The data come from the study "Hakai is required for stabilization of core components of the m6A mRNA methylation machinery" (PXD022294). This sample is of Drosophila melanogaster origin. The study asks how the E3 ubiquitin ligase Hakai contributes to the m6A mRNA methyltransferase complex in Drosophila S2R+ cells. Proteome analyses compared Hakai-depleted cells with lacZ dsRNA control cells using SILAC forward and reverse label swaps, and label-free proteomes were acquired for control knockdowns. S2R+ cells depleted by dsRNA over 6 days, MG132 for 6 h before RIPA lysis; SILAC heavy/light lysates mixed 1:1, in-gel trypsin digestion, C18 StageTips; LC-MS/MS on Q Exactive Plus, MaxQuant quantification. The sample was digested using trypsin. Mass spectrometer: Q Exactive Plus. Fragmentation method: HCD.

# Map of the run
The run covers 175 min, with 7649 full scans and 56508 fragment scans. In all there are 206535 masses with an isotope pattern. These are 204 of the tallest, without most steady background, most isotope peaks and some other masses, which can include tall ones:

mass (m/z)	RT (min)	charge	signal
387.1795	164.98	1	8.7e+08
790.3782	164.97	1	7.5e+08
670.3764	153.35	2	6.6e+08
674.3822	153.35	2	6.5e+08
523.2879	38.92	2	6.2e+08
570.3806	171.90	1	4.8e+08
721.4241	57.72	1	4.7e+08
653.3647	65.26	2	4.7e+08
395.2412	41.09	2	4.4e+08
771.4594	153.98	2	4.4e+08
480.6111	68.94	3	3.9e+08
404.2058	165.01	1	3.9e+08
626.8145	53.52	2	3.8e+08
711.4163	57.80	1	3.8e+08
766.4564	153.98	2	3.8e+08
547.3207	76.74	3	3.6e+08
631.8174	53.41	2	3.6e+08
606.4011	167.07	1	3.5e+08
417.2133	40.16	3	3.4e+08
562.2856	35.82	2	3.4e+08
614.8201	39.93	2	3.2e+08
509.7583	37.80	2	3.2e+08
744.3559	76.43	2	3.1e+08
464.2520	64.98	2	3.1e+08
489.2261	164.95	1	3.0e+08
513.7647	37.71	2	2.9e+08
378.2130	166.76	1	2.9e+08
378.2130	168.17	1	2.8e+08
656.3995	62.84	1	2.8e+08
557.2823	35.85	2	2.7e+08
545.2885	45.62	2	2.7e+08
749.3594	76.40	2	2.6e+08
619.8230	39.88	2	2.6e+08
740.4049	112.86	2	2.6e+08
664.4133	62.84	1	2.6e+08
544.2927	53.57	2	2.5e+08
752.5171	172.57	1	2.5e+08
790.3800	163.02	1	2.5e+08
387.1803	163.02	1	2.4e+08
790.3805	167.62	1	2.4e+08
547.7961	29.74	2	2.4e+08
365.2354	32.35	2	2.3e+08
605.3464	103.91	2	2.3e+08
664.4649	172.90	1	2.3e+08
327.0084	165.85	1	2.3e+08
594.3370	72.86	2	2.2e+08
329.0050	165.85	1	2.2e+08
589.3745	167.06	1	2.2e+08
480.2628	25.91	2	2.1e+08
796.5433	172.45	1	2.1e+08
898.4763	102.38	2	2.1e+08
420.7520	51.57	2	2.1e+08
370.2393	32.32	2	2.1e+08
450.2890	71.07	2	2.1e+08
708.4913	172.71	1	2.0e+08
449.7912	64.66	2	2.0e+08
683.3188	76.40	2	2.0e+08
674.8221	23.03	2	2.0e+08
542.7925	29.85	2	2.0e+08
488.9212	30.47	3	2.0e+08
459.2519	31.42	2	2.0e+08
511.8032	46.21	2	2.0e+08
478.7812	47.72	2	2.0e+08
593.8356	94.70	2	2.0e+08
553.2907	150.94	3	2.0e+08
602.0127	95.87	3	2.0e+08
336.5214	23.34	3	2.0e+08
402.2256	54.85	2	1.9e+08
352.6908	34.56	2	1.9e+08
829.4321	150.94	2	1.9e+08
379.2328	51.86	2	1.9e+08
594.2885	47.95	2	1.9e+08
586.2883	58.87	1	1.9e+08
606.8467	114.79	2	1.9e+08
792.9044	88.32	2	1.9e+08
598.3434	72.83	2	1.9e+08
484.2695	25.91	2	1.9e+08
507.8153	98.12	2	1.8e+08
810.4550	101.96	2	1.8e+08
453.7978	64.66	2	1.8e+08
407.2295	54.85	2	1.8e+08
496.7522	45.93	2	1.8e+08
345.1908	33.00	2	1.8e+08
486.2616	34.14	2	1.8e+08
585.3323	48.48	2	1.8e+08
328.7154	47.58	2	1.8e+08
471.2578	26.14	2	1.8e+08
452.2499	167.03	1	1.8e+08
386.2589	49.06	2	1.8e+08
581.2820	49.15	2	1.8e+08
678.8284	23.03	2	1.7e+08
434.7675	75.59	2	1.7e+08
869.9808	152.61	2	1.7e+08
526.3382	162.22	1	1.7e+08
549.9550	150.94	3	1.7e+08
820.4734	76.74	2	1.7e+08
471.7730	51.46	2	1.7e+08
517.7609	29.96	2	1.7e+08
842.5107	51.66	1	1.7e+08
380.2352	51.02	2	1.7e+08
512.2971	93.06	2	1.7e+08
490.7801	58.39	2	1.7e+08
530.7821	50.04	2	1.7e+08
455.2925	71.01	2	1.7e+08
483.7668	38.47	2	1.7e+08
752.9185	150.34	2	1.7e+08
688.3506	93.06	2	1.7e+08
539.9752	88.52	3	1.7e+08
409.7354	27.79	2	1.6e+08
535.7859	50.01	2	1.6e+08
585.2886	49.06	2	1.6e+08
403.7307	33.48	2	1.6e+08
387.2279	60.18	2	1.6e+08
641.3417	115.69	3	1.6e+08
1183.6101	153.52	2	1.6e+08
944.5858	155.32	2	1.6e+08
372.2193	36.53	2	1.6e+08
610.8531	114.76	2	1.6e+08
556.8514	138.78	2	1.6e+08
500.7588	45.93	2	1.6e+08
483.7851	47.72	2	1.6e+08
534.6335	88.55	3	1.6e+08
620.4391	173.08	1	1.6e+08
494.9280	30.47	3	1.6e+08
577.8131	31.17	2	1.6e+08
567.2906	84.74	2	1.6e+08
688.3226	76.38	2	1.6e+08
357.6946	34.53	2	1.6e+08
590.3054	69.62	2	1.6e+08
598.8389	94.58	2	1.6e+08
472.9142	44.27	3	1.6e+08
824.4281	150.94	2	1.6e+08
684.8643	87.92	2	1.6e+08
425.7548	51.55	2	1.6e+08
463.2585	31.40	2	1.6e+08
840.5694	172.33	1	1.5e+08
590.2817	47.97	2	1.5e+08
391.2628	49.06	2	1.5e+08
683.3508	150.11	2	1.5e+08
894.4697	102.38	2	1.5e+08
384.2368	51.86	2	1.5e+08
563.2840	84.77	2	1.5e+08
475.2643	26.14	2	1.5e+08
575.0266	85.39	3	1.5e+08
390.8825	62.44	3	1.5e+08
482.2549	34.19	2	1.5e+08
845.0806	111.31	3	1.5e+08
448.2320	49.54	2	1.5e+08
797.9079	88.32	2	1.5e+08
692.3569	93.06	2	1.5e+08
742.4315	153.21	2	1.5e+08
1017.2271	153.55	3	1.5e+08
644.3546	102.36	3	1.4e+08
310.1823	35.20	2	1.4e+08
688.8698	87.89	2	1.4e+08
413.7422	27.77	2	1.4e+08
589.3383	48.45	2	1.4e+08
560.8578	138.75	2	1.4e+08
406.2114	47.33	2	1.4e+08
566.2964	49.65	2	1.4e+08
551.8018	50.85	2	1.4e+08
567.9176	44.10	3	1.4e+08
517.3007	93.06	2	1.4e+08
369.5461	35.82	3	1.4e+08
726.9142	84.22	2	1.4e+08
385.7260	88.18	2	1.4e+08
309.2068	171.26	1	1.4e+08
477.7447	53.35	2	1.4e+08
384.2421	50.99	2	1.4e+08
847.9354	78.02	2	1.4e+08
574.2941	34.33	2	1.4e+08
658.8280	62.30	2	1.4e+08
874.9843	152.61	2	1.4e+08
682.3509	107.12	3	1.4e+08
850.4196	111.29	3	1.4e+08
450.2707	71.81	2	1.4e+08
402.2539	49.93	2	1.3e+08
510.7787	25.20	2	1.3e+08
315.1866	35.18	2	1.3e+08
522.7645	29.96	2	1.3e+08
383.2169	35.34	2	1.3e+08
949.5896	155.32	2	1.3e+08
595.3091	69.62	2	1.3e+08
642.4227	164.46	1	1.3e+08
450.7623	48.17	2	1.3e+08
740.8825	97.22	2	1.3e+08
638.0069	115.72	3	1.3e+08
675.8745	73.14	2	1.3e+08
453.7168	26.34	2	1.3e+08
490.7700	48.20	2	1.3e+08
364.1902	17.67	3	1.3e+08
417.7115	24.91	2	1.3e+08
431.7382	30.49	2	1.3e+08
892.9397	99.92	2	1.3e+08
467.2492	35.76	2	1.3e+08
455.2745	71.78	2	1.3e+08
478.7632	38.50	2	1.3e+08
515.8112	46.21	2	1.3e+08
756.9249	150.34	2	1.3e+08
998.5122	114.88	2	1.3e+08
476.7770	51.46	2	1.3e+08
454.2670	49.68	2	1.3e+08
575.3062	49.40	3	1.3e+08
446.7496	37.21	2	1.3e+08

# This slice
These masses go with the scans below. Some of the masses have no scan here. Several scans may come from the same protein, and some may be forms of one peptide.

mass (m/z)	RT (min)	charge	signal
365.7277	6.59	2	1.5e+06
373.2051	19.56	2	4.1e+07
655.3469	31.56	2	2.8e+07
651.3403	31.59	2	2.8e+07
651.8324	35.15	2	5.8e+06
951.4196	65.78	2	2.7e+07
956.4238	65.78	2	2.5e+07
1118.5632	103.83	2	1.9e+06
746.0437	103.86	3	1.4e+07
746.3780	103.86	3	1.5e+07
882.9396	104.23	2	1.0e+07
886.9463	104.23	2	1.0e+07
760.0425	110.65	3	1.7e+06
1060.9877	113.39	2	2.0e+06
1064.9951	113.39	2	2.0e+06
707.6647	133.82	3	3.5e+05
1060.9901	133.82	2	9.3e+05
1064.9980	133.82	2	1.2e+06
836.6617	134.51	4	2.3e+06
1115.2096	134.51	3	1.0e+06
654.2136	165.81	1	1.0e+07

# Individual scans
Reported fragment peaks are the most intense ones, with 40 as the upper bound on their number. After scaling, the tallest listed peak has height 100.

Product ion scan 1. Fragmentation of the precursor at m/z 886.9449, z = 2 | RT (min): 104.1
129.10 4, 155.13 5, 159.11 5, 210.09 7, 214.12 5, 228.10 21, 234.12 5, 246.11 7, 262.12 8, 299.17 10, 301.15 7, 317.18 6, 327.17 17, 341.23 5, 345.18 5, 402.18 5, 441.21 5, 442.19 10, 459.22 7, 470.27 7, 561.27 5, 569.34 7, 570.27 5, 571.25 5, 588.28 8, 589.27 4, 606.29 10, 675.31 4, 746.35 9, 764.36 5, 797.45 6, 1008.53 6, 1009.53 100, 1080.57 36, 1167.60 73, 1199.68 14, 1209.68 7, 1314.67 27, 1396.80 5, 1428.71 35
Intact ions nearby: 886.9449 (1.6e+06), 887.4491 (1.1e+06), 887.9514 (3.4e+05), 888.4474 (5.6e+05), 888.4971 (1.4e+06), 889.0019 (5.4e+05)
Rank 1: ASSVNFSAPDLDVESVK[Label:13C(6)15N(2)] [very high, 99%]
What each peak is:
ion	m/z
y1	155.13
internal-VN	214.12
b3-H2O	228.10
internal-NF-CO	234.12
b3	246.11
internal-NF	262.12
internal-SVN	301.15
a4	317.18
b4-H2O	327.17
y3	341.23
b4	345.18
b5-H2O	441.21
b5-NH3	442.19
b5	459.22
y4	470.27
y5	569.34
b6-H2O	588.28
b6-NH3	589.27
b6	606.29
b7-H2O	675.31
b8-H2O	746.35
b8	764.36
y7	797.45
y9	1009.53
y10	1080.57
y11	1167.60
y12	1314.67
y13	1428.71

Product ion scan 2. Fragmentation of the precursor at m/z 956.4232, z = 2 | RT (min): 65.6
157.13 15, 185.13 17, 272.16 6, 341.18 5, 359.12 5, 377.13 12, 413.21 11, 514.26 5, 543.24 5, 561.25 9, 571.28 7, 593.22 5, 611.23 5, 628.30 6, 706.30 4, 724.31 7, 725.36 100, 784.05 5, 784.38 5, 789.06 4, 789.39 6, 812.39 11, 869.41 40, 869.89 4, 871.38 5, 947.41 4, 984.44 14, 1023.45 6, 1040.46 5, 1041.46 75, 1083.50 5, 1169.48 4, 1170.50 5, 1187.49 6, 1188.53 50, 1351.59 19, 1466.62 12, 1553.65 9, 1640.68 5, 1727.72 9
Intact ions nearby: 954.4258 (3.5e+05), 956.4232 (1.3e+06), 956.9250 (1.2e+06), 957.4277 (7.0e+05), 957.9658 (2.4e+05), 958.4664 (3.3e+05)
Rank 1: AISSSDYFGDGSPGGTGGNR[Label:13C(6)15N(4)] [very high, 99%]
What each peak is:
ion	m/z
a2	157.13
b2	185.13
b3	272.16
b4-H2O	341.18
internal-SSSD	377.13
y4	413.21
y5	514.26
b6-H2O	543.24
b6	561.25
y6	571.28
y7	628.30
b7-H2O	706.30
y8	725.36
y9	812.39
y10	869.41
b8	871.38
precursor-H2O++	947.41
y11	984.44
y12-H2O	1023.45
y12	1041.46
b12-H2O	1169.48
b12	1187.49
y13	1188.53
y14	1351.59
y15	1466.62
y16	1553.65
y17	1640.68
b19	1727.72

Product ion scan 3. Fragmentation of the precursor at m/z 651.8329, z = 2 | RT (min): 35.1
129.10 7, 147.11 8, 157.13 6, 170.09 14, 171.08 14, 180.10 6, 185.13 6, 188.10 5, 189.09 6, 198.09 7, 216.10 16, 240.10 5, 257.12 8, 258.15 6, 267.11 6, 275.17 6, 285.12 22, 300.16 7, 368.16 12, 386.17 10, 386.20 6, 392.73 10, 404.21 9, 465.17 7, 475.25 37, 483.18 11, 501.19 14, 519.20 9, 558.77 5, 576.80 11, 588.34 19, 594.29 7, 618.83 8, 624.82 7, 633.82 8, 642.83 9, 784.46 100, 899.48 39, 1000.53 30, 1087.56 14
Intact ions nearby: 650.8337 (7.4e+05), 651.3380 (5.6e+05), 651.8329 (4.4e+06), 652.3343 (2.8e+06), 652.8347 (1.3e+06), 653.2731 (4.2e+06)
Rank 1: GGTSTDPVIAQ[Deamidated]QK [high, 95%] or GGTSTDPVIAQQ[Deamidated]K [very low, 5%]
The peaks do not settle the modification site.
What each peak is, assuming the first:
ion	m/z
y1-H2O	129.10
y1	147.11
internal-IA-CO	157.13
internal-TS-H2O	171.08
internal-IA	185.13
a3	188.10
internal-TS	189.09
b3-H2O	198.09
b3	216.10
y2-NH3	258.15
y2	275.17
b4-H2O	285.12
b5-H2O	386.17
y3-H2O	386.20
y7++	392.73
y3	404.21
y4	475.25
b6-H2O	501.19
b6	519.20
y5	588.34
precursor-H2O++	642.83
y7	784.46
y8	899.48
y9	1000.53
y10	1087.56

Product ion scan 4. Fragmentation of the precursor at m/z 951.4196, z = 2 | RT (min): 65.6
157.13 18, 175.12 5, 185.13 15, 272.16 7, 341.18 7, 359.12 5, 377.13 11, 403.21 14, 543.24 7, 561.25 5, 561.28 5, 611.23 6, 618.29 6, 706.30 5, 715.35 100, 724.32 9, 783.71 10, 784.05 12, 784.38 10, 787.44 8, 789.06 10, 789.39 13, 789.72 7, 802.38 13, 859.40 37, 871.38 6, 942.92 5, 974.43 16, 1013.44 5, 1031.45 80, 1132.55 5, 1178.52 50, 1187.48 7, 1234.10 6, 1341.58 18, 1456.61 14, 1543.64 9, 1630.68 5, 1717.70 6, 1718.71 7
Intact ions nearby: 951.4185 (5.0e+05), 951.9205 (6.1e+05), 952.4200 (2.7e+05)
Compared with scan 2, this peptide measures about 10.01 Da lighter. The peaks in common include that scan's b2, b3, b6, b8 and b12. Moved by the same mass: that scan's y4 to 403.21, y6 to 561.28, y7 to 618.29, y8 to 715.35, y9 to 802.38.
Rank 1: AISSSDYFGDGSPGGTGGNR [very high, 99%]
What each peak is:
ion	m/z
a2	157.13
y1	175.12
b2	185.13
b3	272.16
b4-H2O	341.18
internal-SSSD	377.13
y4	403.21
b6-H2O	543.24
b6	561.25
y6	561.28
y7	618.29
b7-H2O	706.30
y8	715.35
b7	724.32
y9	802.38
y10	859.40
b8	871.38
y11	974.43
y12-H2O	1013.44
y12	1031.45
y13	1178.52
b12	1187.48
y15	1456.61
y16	1543.64
y17	1630.68
y18	1717.70
y18 M+1	1718.71

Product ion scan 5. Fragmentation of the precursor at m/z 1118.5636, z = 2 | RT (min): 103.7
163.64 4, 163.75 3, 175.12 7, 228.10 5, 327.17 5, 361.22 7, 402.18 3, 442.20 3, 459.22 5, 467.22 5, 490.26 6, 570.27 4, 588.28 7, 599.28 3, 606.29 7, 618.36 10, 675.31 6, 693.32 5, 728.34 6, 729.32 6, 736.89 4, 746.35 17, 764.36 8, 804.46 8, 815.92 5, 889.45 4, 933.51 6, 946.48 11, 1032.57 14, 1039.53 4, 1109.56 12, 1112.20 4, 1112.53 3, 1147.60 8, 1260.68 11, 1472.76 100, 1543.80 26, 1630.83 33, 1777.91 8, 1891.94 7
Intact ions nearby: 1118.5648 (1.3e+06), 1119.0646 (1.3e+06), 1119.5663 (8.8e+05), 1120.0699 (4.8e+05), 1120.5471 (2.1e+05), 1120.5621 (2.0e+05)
Compared with scan 1, this peptide measures about 463.24 Da heavier. Shared peaks include that scan's b5, b6 and b8. Shifted by that mass: scan 1's y1 to 618.36 (y5 here), y3 to 804.46 (y7 here), y4 to 933.51 (y8 here), y5 to 1032.57 (y9 here), y7 to 1260.68 (y11 here).
Rank 1: ASSVNFSAPDLDVESVKESVR [very high, 99%]
What each peak is:
ion	m/z
y1	175.12
b3-H2O	228.10
b4-H2O	327.17
y3	361.22
b5-NH3	442.20
b5	459.22
y4	490.26
b6-H2O	588.28
b6	606.29
y5	618.36
b7-H2O	675.31
b7	693.32
y13++	736.89
b8-H2O	746.35
b8	764.36
y7	804.46
y15++	815.92
y16++	889.45
y8	933.51
y17++	946.48
y9	1032.57
y19++	1039.53
precursor-H2O++	1109.56
y10	1147.60
y11	1260.68
y13	1472.76
y14	1543.80
y15	1630.83
y16	1777.91
y17	1891.94

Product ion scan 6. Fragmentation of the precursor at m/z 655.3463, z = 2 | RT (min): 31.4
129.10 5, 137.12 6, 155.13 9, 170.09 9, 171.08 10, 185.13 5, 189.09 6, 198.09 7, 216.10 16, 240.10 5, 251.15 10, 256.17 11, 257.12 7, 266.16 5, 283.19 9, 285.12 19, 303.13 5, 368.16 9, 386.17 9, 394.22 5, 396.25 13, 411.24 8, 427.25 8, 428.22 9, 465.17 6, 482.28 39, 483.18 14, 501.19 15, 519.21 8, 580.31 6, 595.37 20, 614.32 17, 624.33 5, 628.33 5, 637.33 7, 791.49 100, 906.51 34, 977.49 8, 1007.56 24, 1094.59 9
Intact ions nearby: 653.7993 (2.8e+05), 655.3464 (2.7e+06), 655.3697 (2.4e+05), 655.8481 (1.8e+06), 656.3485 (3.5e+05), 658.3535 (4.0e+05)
Against scan 3, the neutral mass is about 7.03 Da heavier. Recurring here: that scan's b3 and b6. Shifted by that mass, divided by the ion's charge: that scan's y3 to 411.24, y4 to 482.28, y5 to 595.37, y7 to 791.49, y7++ to 396.25.
Rank 1: GGTSTDPVIAQQK[Label:13C(6)15N(2)] [very high, 99%]
What each peak is:
ion	m/z
y1-H2O	137.12
y1	155.13
internal-TS-H2O	171.08
internal-IA	185.13
internal-TS	189.09
b3-H2O	198.09
b3	216.10
internal-QQ	257.12
y2-NH3	266.16
y2	283.19
b4-H2O	285.12
b4	303.13
b5-H2O	386.17
y3-NH3	394.22
y7++	396.25
y3	411.24
y4	482.28
b6-H2O	501.19
b6	519.21
y5	595.37
y7	791.49
y8	906.51
y9	1007.56
y10	1094.59

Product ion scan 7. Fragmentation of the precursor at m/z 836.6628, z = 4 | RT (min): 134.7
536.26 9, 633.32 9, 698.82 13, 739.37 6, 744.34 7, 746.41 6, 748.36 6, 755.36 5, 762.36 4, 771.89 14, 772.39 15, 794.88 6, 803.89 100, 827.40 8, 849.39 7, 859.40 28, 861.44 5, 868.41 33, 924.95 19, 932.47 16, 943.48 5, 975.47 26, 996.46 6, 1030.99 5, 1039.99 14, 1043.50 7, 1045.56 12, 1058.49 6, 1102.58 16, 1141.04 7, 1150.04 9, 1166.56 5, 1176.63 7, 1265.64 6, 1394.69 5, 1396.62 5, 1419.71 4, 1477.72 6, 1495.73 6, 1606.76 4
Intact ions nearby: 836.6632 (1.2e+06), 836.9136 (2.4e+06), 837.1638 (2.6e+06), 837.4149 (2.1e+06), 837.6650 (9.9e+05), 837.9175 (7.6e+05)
Rank 1: LDKFELDALGYETIEPIGGSHSNITSM[Oxidation]FSR [very high, 99%]
What each peak is:
ion	m/z
y15+++	536.26
b5	633.32
y13++	698.82
b13-H2O++	739.37
y6	744.34
b6	746.41
b13++	748.36
y14++	755.36
y15-CH4SO++	771.89
y15-CH4SO++ M+1	772.39
y15-H2O++	794.88
y15++	803.89
y16-H2O++	859.40
b7	861.44
y16++	868.41
y17++	924.95
b8	932.47
y18-CH4SO++	943.48
y18++	975.47
y19-H2O++	1030.99
y19++	1039.99
b9	1045.56
y9	1058.49
b10	1102.58
y21-H2O++	1141.04
y21++	1150.04
b11	1265.64
b12	1394.69
y13	1396.62
b13-H2O	1477.72
b13	1495.73
y15	1606.76

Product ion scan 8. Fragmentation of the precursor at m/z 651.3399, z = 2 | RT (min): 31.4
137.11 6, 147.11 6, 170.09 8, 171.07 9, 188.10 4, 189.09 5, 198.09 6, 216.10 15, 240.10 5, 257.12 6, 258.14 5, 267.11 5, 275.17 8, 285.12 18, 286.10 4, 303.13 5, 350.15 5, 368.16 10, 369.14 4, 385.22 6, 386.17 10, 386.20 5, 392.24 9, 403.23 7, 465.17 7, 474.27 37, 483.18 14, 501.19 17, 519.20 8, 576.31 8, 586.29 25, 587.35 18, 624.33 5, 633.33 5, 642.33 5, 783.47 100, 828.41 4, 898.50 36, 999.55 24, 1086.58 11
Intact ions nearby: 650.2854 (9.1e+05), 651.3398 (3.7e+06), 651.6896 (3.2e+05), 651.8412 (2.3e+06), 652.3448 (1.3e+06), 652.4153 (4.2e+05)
Relative to scan 3, the neutral mass is about 0.99 Da lighter. Shared peaks include scan 3's b3, b6, y1 and y2. Moved by the same mass, divided by the ion's charge: that scan's y3 to 403.23, y4 to 474.27, y5 to 587.35, y7 to 783.47, y7++ to 392.24.
Rank 1: GGTSTDPVIAQQK [very high, 99%]
What each peak is:
ion	m/z
y1	147.11
internal-TS-H2O	171.07
a3	188.10
internal-TS	189.09
b3-H2O	198.09
b3	216.10
internal-QQ	257.12
y2-NH3	258.14
y2	275.17
b4-H2O	285.12
b4	303.13
y3-H2O	385.22
b5-H2O	386.17
y3-NH3	386.20
y7++	392.24
y3	403.23
y4	474.27
b6-H2O	501.19
b6	519.20
y5	587.35
precursor-H2O++	642.33
y7	783.47
b9	828.41
y8	898.50
y9	999.55
y10	1086.58

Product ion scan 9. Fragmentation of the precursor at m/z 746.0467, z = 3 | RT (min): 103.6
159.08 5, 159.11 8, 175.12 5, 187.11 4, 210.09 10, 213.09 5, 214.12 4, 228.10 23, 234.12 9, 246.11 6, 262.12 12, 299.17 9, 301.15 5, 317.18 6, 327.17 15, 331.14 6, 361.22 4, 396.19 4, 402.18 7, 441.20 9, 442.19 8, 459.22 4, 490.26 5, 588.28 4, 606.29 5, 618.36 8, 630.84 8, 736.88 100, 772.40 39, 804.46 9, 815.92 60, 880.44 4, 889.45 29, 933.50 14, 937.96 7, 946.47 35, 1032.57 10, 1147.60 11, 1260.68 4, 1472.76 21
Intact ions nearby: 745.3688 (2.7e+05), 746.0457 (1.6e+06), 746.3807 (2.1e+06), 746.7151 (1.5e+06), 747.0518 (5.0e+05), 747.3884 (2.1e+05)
The same neutral mass as scan 5, in a different charge state and at about the same time. Shared peaks include that scan's y9, y10, y11, y13, y13++, y15++, y16++ and y17++.
Rank 1: ASSVNFSAPDLDVESVKESVR [very high, 99%]
What each peak is:
ion	m/z
b2	159.08
internal-SV-CO	159.11
y1	175.12
internal-SV	187.11
internal-PD	213.09
internal-VN	214.12
b3-H2O	228.10
internal-NF-CO	234.12
b3	246.11
internal-NF	262.12
internal-SVN	301.15
b4-H2O	327.17
y3	361.22
internal-PDLD	441.20
b5-NH3	442.19
b5	459.22
y4	490.26
b6-H2O	588.28
b6	606.29
y5	618.36
y11++	630.84
y13++	736.88
y14++	772.40
y7	804.46
y15++	815.92
y16-H2O++	880.44
y16++	889.45
y8	933.50
y17-NH3++	937.96
y17++	946.47
y9	1032.57
y10	1147.60
y11	1260.68
y13	1472.76

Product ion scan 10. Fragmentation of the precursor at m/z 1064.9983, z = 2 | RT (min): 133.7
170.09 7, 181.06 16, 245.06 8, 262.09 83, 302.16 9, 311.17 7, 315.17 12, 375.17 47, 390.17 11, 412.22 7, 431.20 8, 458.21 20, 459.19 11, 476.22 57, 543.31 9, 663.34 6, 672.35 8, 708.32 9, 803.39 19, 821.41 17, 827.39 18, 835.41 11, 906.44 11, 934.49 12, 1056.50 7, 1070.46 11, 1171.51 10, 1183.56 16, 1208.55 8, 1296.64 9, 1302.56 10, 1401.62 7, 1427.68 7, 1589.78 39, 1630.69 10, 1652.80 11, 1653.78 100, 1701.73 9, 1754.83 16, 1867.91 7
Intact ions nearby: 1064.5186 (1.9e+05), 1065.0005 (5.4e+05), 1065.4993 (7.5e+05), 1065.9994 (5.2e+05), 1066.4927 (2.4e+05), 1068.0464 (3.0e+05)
Rank 1: LSNLANDVMTSW[Oxidation]QDK[Label:13C(6)15N(2)]YGY [moderate, 70%]
What each peak is:
ion	m/z
b3	315.17
y8	1070.46
y9	1171.51
y10	1302.56
y11	1401.62
y13	1630.69
y14	1701.73

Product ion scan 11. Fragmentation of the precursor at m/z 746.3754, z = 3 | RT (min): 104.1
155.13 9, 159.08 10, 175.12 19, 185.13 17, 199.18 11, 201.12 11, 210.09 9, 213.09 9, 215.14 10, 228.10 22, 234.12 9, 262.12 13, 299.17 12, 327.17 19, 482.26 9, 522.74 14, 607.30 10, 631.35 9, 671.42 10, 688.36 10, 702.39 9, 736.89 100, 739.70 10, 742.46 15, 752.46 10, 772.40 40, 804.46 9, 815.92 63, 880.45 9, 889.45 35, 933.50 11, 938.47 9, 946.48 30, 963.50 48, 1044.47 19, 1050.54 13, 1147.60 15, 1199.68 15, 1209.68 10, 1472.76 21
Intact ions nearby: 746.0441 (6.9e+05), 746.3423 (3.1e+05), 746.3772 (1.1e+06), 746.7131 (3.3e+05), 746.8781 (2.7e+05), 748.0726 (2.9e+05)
Rank 1: ASSVNFSAPDLDVESVKESVR as its M+1 isotope [very high, 99%]
What each peak is:
ion	m/z
b2	159.08
y1	175.12
internal-PD	213.09
b3-H2O	228.10
internal-NF-CO	234.12
internal-NF	262.12
b4-H2O	327.17
y12++	688.36
y13++	736.89
y14++	772.40
y7	804.46
y15++	815.92
y16-H2O++	880.45
y16++	889.45
y8	933.50
y17++	946.48
y10	1147.60
y13	1472.76

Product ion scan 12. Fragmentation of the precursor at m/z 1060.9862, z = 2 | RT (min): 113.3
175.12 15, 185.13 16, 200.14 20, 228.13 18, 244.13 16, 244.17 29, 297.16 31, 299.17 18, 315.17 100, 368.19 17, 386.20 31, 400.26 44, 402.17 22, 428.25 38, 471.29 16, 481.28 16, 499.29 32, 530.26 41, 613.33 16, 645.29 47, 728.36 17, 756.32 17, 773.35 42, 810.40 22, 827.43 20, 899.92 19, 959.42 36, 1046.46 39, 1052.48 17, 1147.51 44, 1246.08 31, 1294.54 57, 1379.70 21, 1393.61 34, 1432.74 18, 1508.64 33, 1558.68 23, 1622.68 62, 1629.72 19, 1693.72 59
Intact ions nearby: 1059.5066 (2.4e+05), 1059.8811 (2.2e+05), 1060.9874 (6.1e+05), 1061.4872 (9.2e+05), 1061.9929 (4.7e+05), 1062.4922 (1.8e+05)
Rank 1: LSNLANDVM[Oxidation]TSWQDKYGY [very high, 99%]
What each peak is:
ion	m/z
internal-LA	185.13
internal-NL-CO	200.14
internal-NL	228.13
internal-DK	244.13
b3-H2O	297.16
internal-NLA	299.17
b3	315.17
internal-SNLA	386.20
a4	400.26
y3	402.17
b4	428.25
a5	471.29
b5-H2O	481.28
b5	499.29
y4	530.26
b6	613.33
y5	645.29
b7	728.36
y6-NH3	756.32
y6	773.35
b8-NH3	810.40
b8	827.43
y7	959.42
y8	1046.46
precursor-NH3++	1052.48
y9	1147.51
y10	1294.54
y11	1393.61
y12	1508.64
y13-CH4SO	1558.68
y13	1622.68
y14-CH4SO	1629.72
y14	1693.72

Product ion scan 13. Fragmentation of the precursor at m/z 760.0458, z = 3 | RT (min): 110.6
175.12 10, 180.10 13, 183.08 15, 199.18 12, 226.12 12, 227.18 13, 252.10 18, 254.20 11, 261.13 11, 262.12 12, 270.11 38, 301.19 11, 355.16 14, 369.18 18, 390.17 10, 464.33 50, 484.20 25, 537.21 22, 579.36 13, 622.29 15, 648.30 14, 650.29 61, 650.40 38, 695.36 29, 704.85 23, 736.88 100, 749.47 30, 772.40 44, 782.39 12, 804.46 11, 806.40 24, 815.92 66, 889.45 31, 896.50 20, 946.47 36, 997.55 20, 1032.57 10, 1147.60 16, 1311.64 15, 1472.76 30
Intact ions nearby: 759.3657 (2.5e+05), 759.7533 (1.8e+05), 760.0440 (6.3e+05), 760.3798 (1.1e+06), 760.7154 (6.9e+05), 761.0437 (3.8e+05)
Rank 1: [Acetyl]-ASSVNFSAPDLDVESVKESVR [very low, 35%]
What each peak is:
ion	m/z
y1	175.12
b2-H2O	183.08
internal-NF	262.12
b3-H2O	270.11
b4-H2O	369.18
b5-NH3	484.20
b6	648.30
y13++	736.88
y14++	772.40
y7	804.46
y15++	815.92
y16++	889.45
y17++	946.47
y9	1032.57
y10	1147.60
y13	1472.76

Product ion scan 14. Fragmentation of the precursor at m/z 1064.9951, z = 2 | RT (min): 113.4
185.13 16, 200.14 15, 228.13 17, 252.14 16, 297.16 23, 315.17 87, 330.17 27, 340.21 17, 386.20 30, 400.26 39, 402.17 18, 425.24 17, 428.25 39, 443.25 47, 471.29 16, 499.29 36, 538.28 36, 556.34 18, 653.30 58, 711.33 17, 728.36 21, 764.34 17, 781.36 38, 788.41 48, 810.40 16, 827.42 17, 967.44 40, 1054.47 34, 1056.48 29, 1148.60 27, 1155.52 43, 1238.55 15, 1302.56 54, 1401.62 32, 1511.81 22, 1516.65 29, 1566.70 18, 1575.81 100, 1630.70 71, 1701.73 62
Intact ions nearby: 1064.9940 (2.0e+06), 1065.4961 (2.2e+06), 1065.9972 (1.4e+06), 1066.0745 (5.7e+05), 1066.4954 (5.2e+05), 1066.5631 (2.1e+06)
Against scan 12, the neutral mass is about 8.02 Da heavier. Recurring here: scan 12's b3, b4, b5, b7, b8 and y3. Moved by the same mass: that scan's y4 to 538.28, y5 to 653.30, y6 to 781.36, y7 to 967.44, y8 to 1054.47.
Rank 1: LSNLANDVM[Oxidation]TSWQDK[Label:13C(6)15N(2)]YGY [very high, 99%]
What each peak is:
ion	m/z
internal-LA	185.13
internal-NL-CO	200.14
internal-NL	228.13
internal-DK[Label:13C(6)15N(2)]	252.14
b3-H2O	297.16
b3	315.17
internal-SNLA	386.20
a4	400.26
y3	402.17
b4	428.25
a5	471.29
b5	499.29
y4	538.28
y5	653.30
b7-NH3	711.33
b7	728.36
y6-NH3	764.34
y6	781.36
b8-NH3	810.40
b8	827.42
y7	967.44
y8	1054.47
precursor-NH3++	1056.48
y9	1155.52
y10-CH4SO	1238.55
y10	1302.56
y11	1401.62
y12	1516.65
y13-CH4SO	1566.70
y13	1630.70
y14	1701.73

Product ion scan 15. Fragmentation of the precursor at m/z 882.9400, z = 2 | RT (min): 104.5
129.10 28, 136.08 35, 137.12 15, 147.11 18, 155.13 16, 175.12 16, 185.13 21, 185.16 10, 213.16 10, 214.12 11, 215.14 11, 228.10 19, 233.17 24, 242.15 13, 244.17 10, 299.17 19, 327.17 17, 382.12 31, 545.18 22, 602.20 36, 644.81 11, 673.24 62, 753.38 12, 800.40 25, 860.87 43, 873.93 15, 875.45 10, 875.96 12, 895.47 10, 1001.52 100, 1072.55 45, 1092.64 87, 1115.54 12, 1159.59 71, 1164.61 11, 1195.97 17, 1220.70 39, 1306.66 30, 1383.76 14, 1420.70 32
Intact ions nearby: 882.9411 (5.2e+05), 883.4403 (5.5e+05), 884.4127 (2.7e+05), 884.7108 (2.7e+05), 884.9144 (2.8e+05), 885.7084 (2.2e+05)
Relative to scan 1, the neutral mass is about 8.01 Da lighter. Shifted by that mass: scan 1's y1 to 147.11, y9 to 1001.52, y10 to 1072.55, y11 to 1159.59, y12 to 1306.66.
Rank 1: ASSVNFSAPDLDVESVK [high, 90%]
What each peak is:
ion	m/z
y1-H2O	129.10
y1	147.11
b3-H2O	228.10
b4-H2O	327.17
precursor-H2O++	873.93
y9	1001.52
y10	1072.55
y11	1159.59
y12	1306.66
y13	1420.70

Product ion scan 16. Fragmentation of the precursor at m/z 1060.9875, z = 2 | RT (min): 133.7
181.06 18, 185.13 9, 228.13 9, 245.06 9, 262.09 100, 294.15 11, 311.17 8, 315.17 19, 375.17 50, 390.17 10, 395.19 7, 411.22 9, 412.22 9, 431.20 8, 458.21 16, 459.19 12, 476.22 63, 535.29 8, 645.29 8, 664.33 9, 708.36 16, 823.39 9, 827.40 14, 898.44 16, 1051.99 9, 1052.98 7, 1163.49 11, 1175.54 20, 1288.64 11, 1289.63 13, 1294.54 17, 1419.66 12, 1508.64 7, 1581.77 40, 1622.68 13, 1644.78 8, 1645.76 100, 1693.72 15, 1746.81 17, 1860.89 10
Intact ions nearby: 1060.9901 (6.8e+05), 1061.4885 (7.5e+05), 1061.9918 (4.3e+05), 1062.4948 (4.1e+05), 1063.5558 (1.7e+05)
The same precursor as scan 12, but 20 min later. The peaks in common include scan 12's b3, y5, y10, y12, y13 and y14.
Rank 1: LSNLANDVM[Oxidation]TSWQDKYGY [high, 90%]
What each peak is:
ion	m/z
b3	315.17
b4-NH3	411.22
y5	645.29
y10	1294.54
y12	1508.64
y13	1622.68
y14	1693.72

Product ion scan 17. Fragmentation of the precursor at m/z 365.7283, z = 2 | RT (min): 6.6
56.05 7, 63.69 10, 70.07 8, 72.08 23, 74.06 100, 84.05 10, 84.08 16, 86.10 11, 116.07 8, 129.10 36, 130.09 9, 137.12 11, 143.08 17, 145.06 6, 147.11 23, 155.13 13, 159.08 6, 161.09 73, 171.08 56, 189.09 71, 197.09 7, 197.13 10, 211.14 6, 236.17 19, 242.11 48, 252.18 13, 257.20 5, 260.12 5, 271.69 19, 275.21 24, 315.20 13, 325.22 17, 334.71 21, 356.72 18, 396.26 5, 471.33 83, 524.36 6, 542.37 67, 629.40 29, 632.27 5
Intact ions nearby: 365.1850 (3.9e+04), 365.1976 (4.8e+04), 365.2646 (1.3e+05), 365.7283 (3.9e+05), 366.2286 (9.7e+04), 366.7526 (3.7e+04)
Rank 1: TSAPVKK [very high, 99%]
What each peak is:
ion	m/z
immonium P	70.07
immonium V	72.08
a1	74.06
immonium K-NH3	84.08
y1-H2O	129.10
y1-NH3	130.09
y1	147.11
internal-SA	159.08
a2	161.09
b2-H2O	171.08
b2	189.09
internal-PV	197.13
y4++	236.17
b3-H2O	242.11
y2-H2O	257.20
b3	260.12
y5++	271.69
y2	275.21
y6++	315.20
internal-PVK	325.22
precursor-H2O++	356.72
internal-APVK	396.26
y4	471.33
y5	542.37
y6	629.40

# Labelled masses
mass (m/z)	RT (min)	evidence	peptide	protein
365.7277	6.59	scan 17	TSAPVKK	ArfGAP3
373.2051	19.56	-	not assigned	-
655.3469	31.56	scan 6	GGTSTDPVIAQQK[Label:13C(6)15N(2)]	ArfGAP3
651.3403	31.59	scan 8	GGTSTDPVIAQQK	ArfGAP3
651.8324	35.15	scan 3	GGTSTDPVIAQ[Deamidated]QK (site uncertain)	ArfGAP3
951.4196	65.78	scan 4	AISSSDYFGDGSPGGTGGNR	ArfGAP3
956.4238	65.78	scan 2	AISSSDYFGDGSPGGTGGNR[Label:13C(6)15N(4)]	ArfGAP3
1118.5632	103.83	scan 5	ASSVNFSAPDLDVESVKESVR	ArfGAP3
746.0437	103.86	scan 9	ASSVNFSAPDLDVESVKESVR	ArfGAP3
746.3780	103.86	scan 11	ASSVNFSAPDLDVESVKESVR as its M+1 isotope	ArfGAP3
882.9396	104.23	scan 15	ASSVNFSAPDLDVESVK	ArfGAP3
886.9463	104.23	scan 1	ASSVNFSAPDLDVESVK[Label:13C(6)15N(2)]	ArfGAP3
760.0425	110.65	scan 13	[Acetyl]-ASSVNFSAPDLDVESVKESVR (only a guess)	ArfGAP3, if the peptide is right
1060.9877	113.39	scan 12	LSNLANDVM[Oxidation]TSWQDKYGY	ArfGAP3
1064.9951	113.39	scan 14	LSNLANDVM[Oxidation]TSWQDK[Label:13C(6)15N(2)]YGY	ArfGAP3
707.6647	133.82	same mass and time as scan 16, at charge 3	LSNLANDVM[Oxidation]TSWQDKYGY	ArfGAP3
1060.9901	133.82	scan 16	LSNLANDVM[Oxidation]TSWQDKYGY	ArfGAP3
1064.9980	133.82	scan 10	LSNLANDVMTSW[Oxidation]QDK[Label:13C(6)15N(2)]YGY (uncertain)	ArfGAP3, if the peptide is right
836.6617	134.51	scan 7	LDKFELDALGYETIEPIGGSHSNITSM[Oxidation]FSR	ArfGAP3
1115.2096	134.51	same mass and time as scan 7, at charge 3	LDKFELDALGYETIEPIGGSHSNITSM[Oxidation]FSR	ArfGAP3
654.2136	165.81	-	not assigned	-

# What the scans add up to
- Scans 1, 2, 3, 4, 5, 6, 7, 8, 9, 11, 12, 14, 15, 16 and 17: 7 peptides of ADP-ribosylation factor GTPase activating protein 3, isoform H (ArfGAP3, A8JNX0). These scans cover residues 385-414, 423-429, 440-452, 486-526 and 536-553 of its 553 residues. Scans 10 and 13 may belong here too.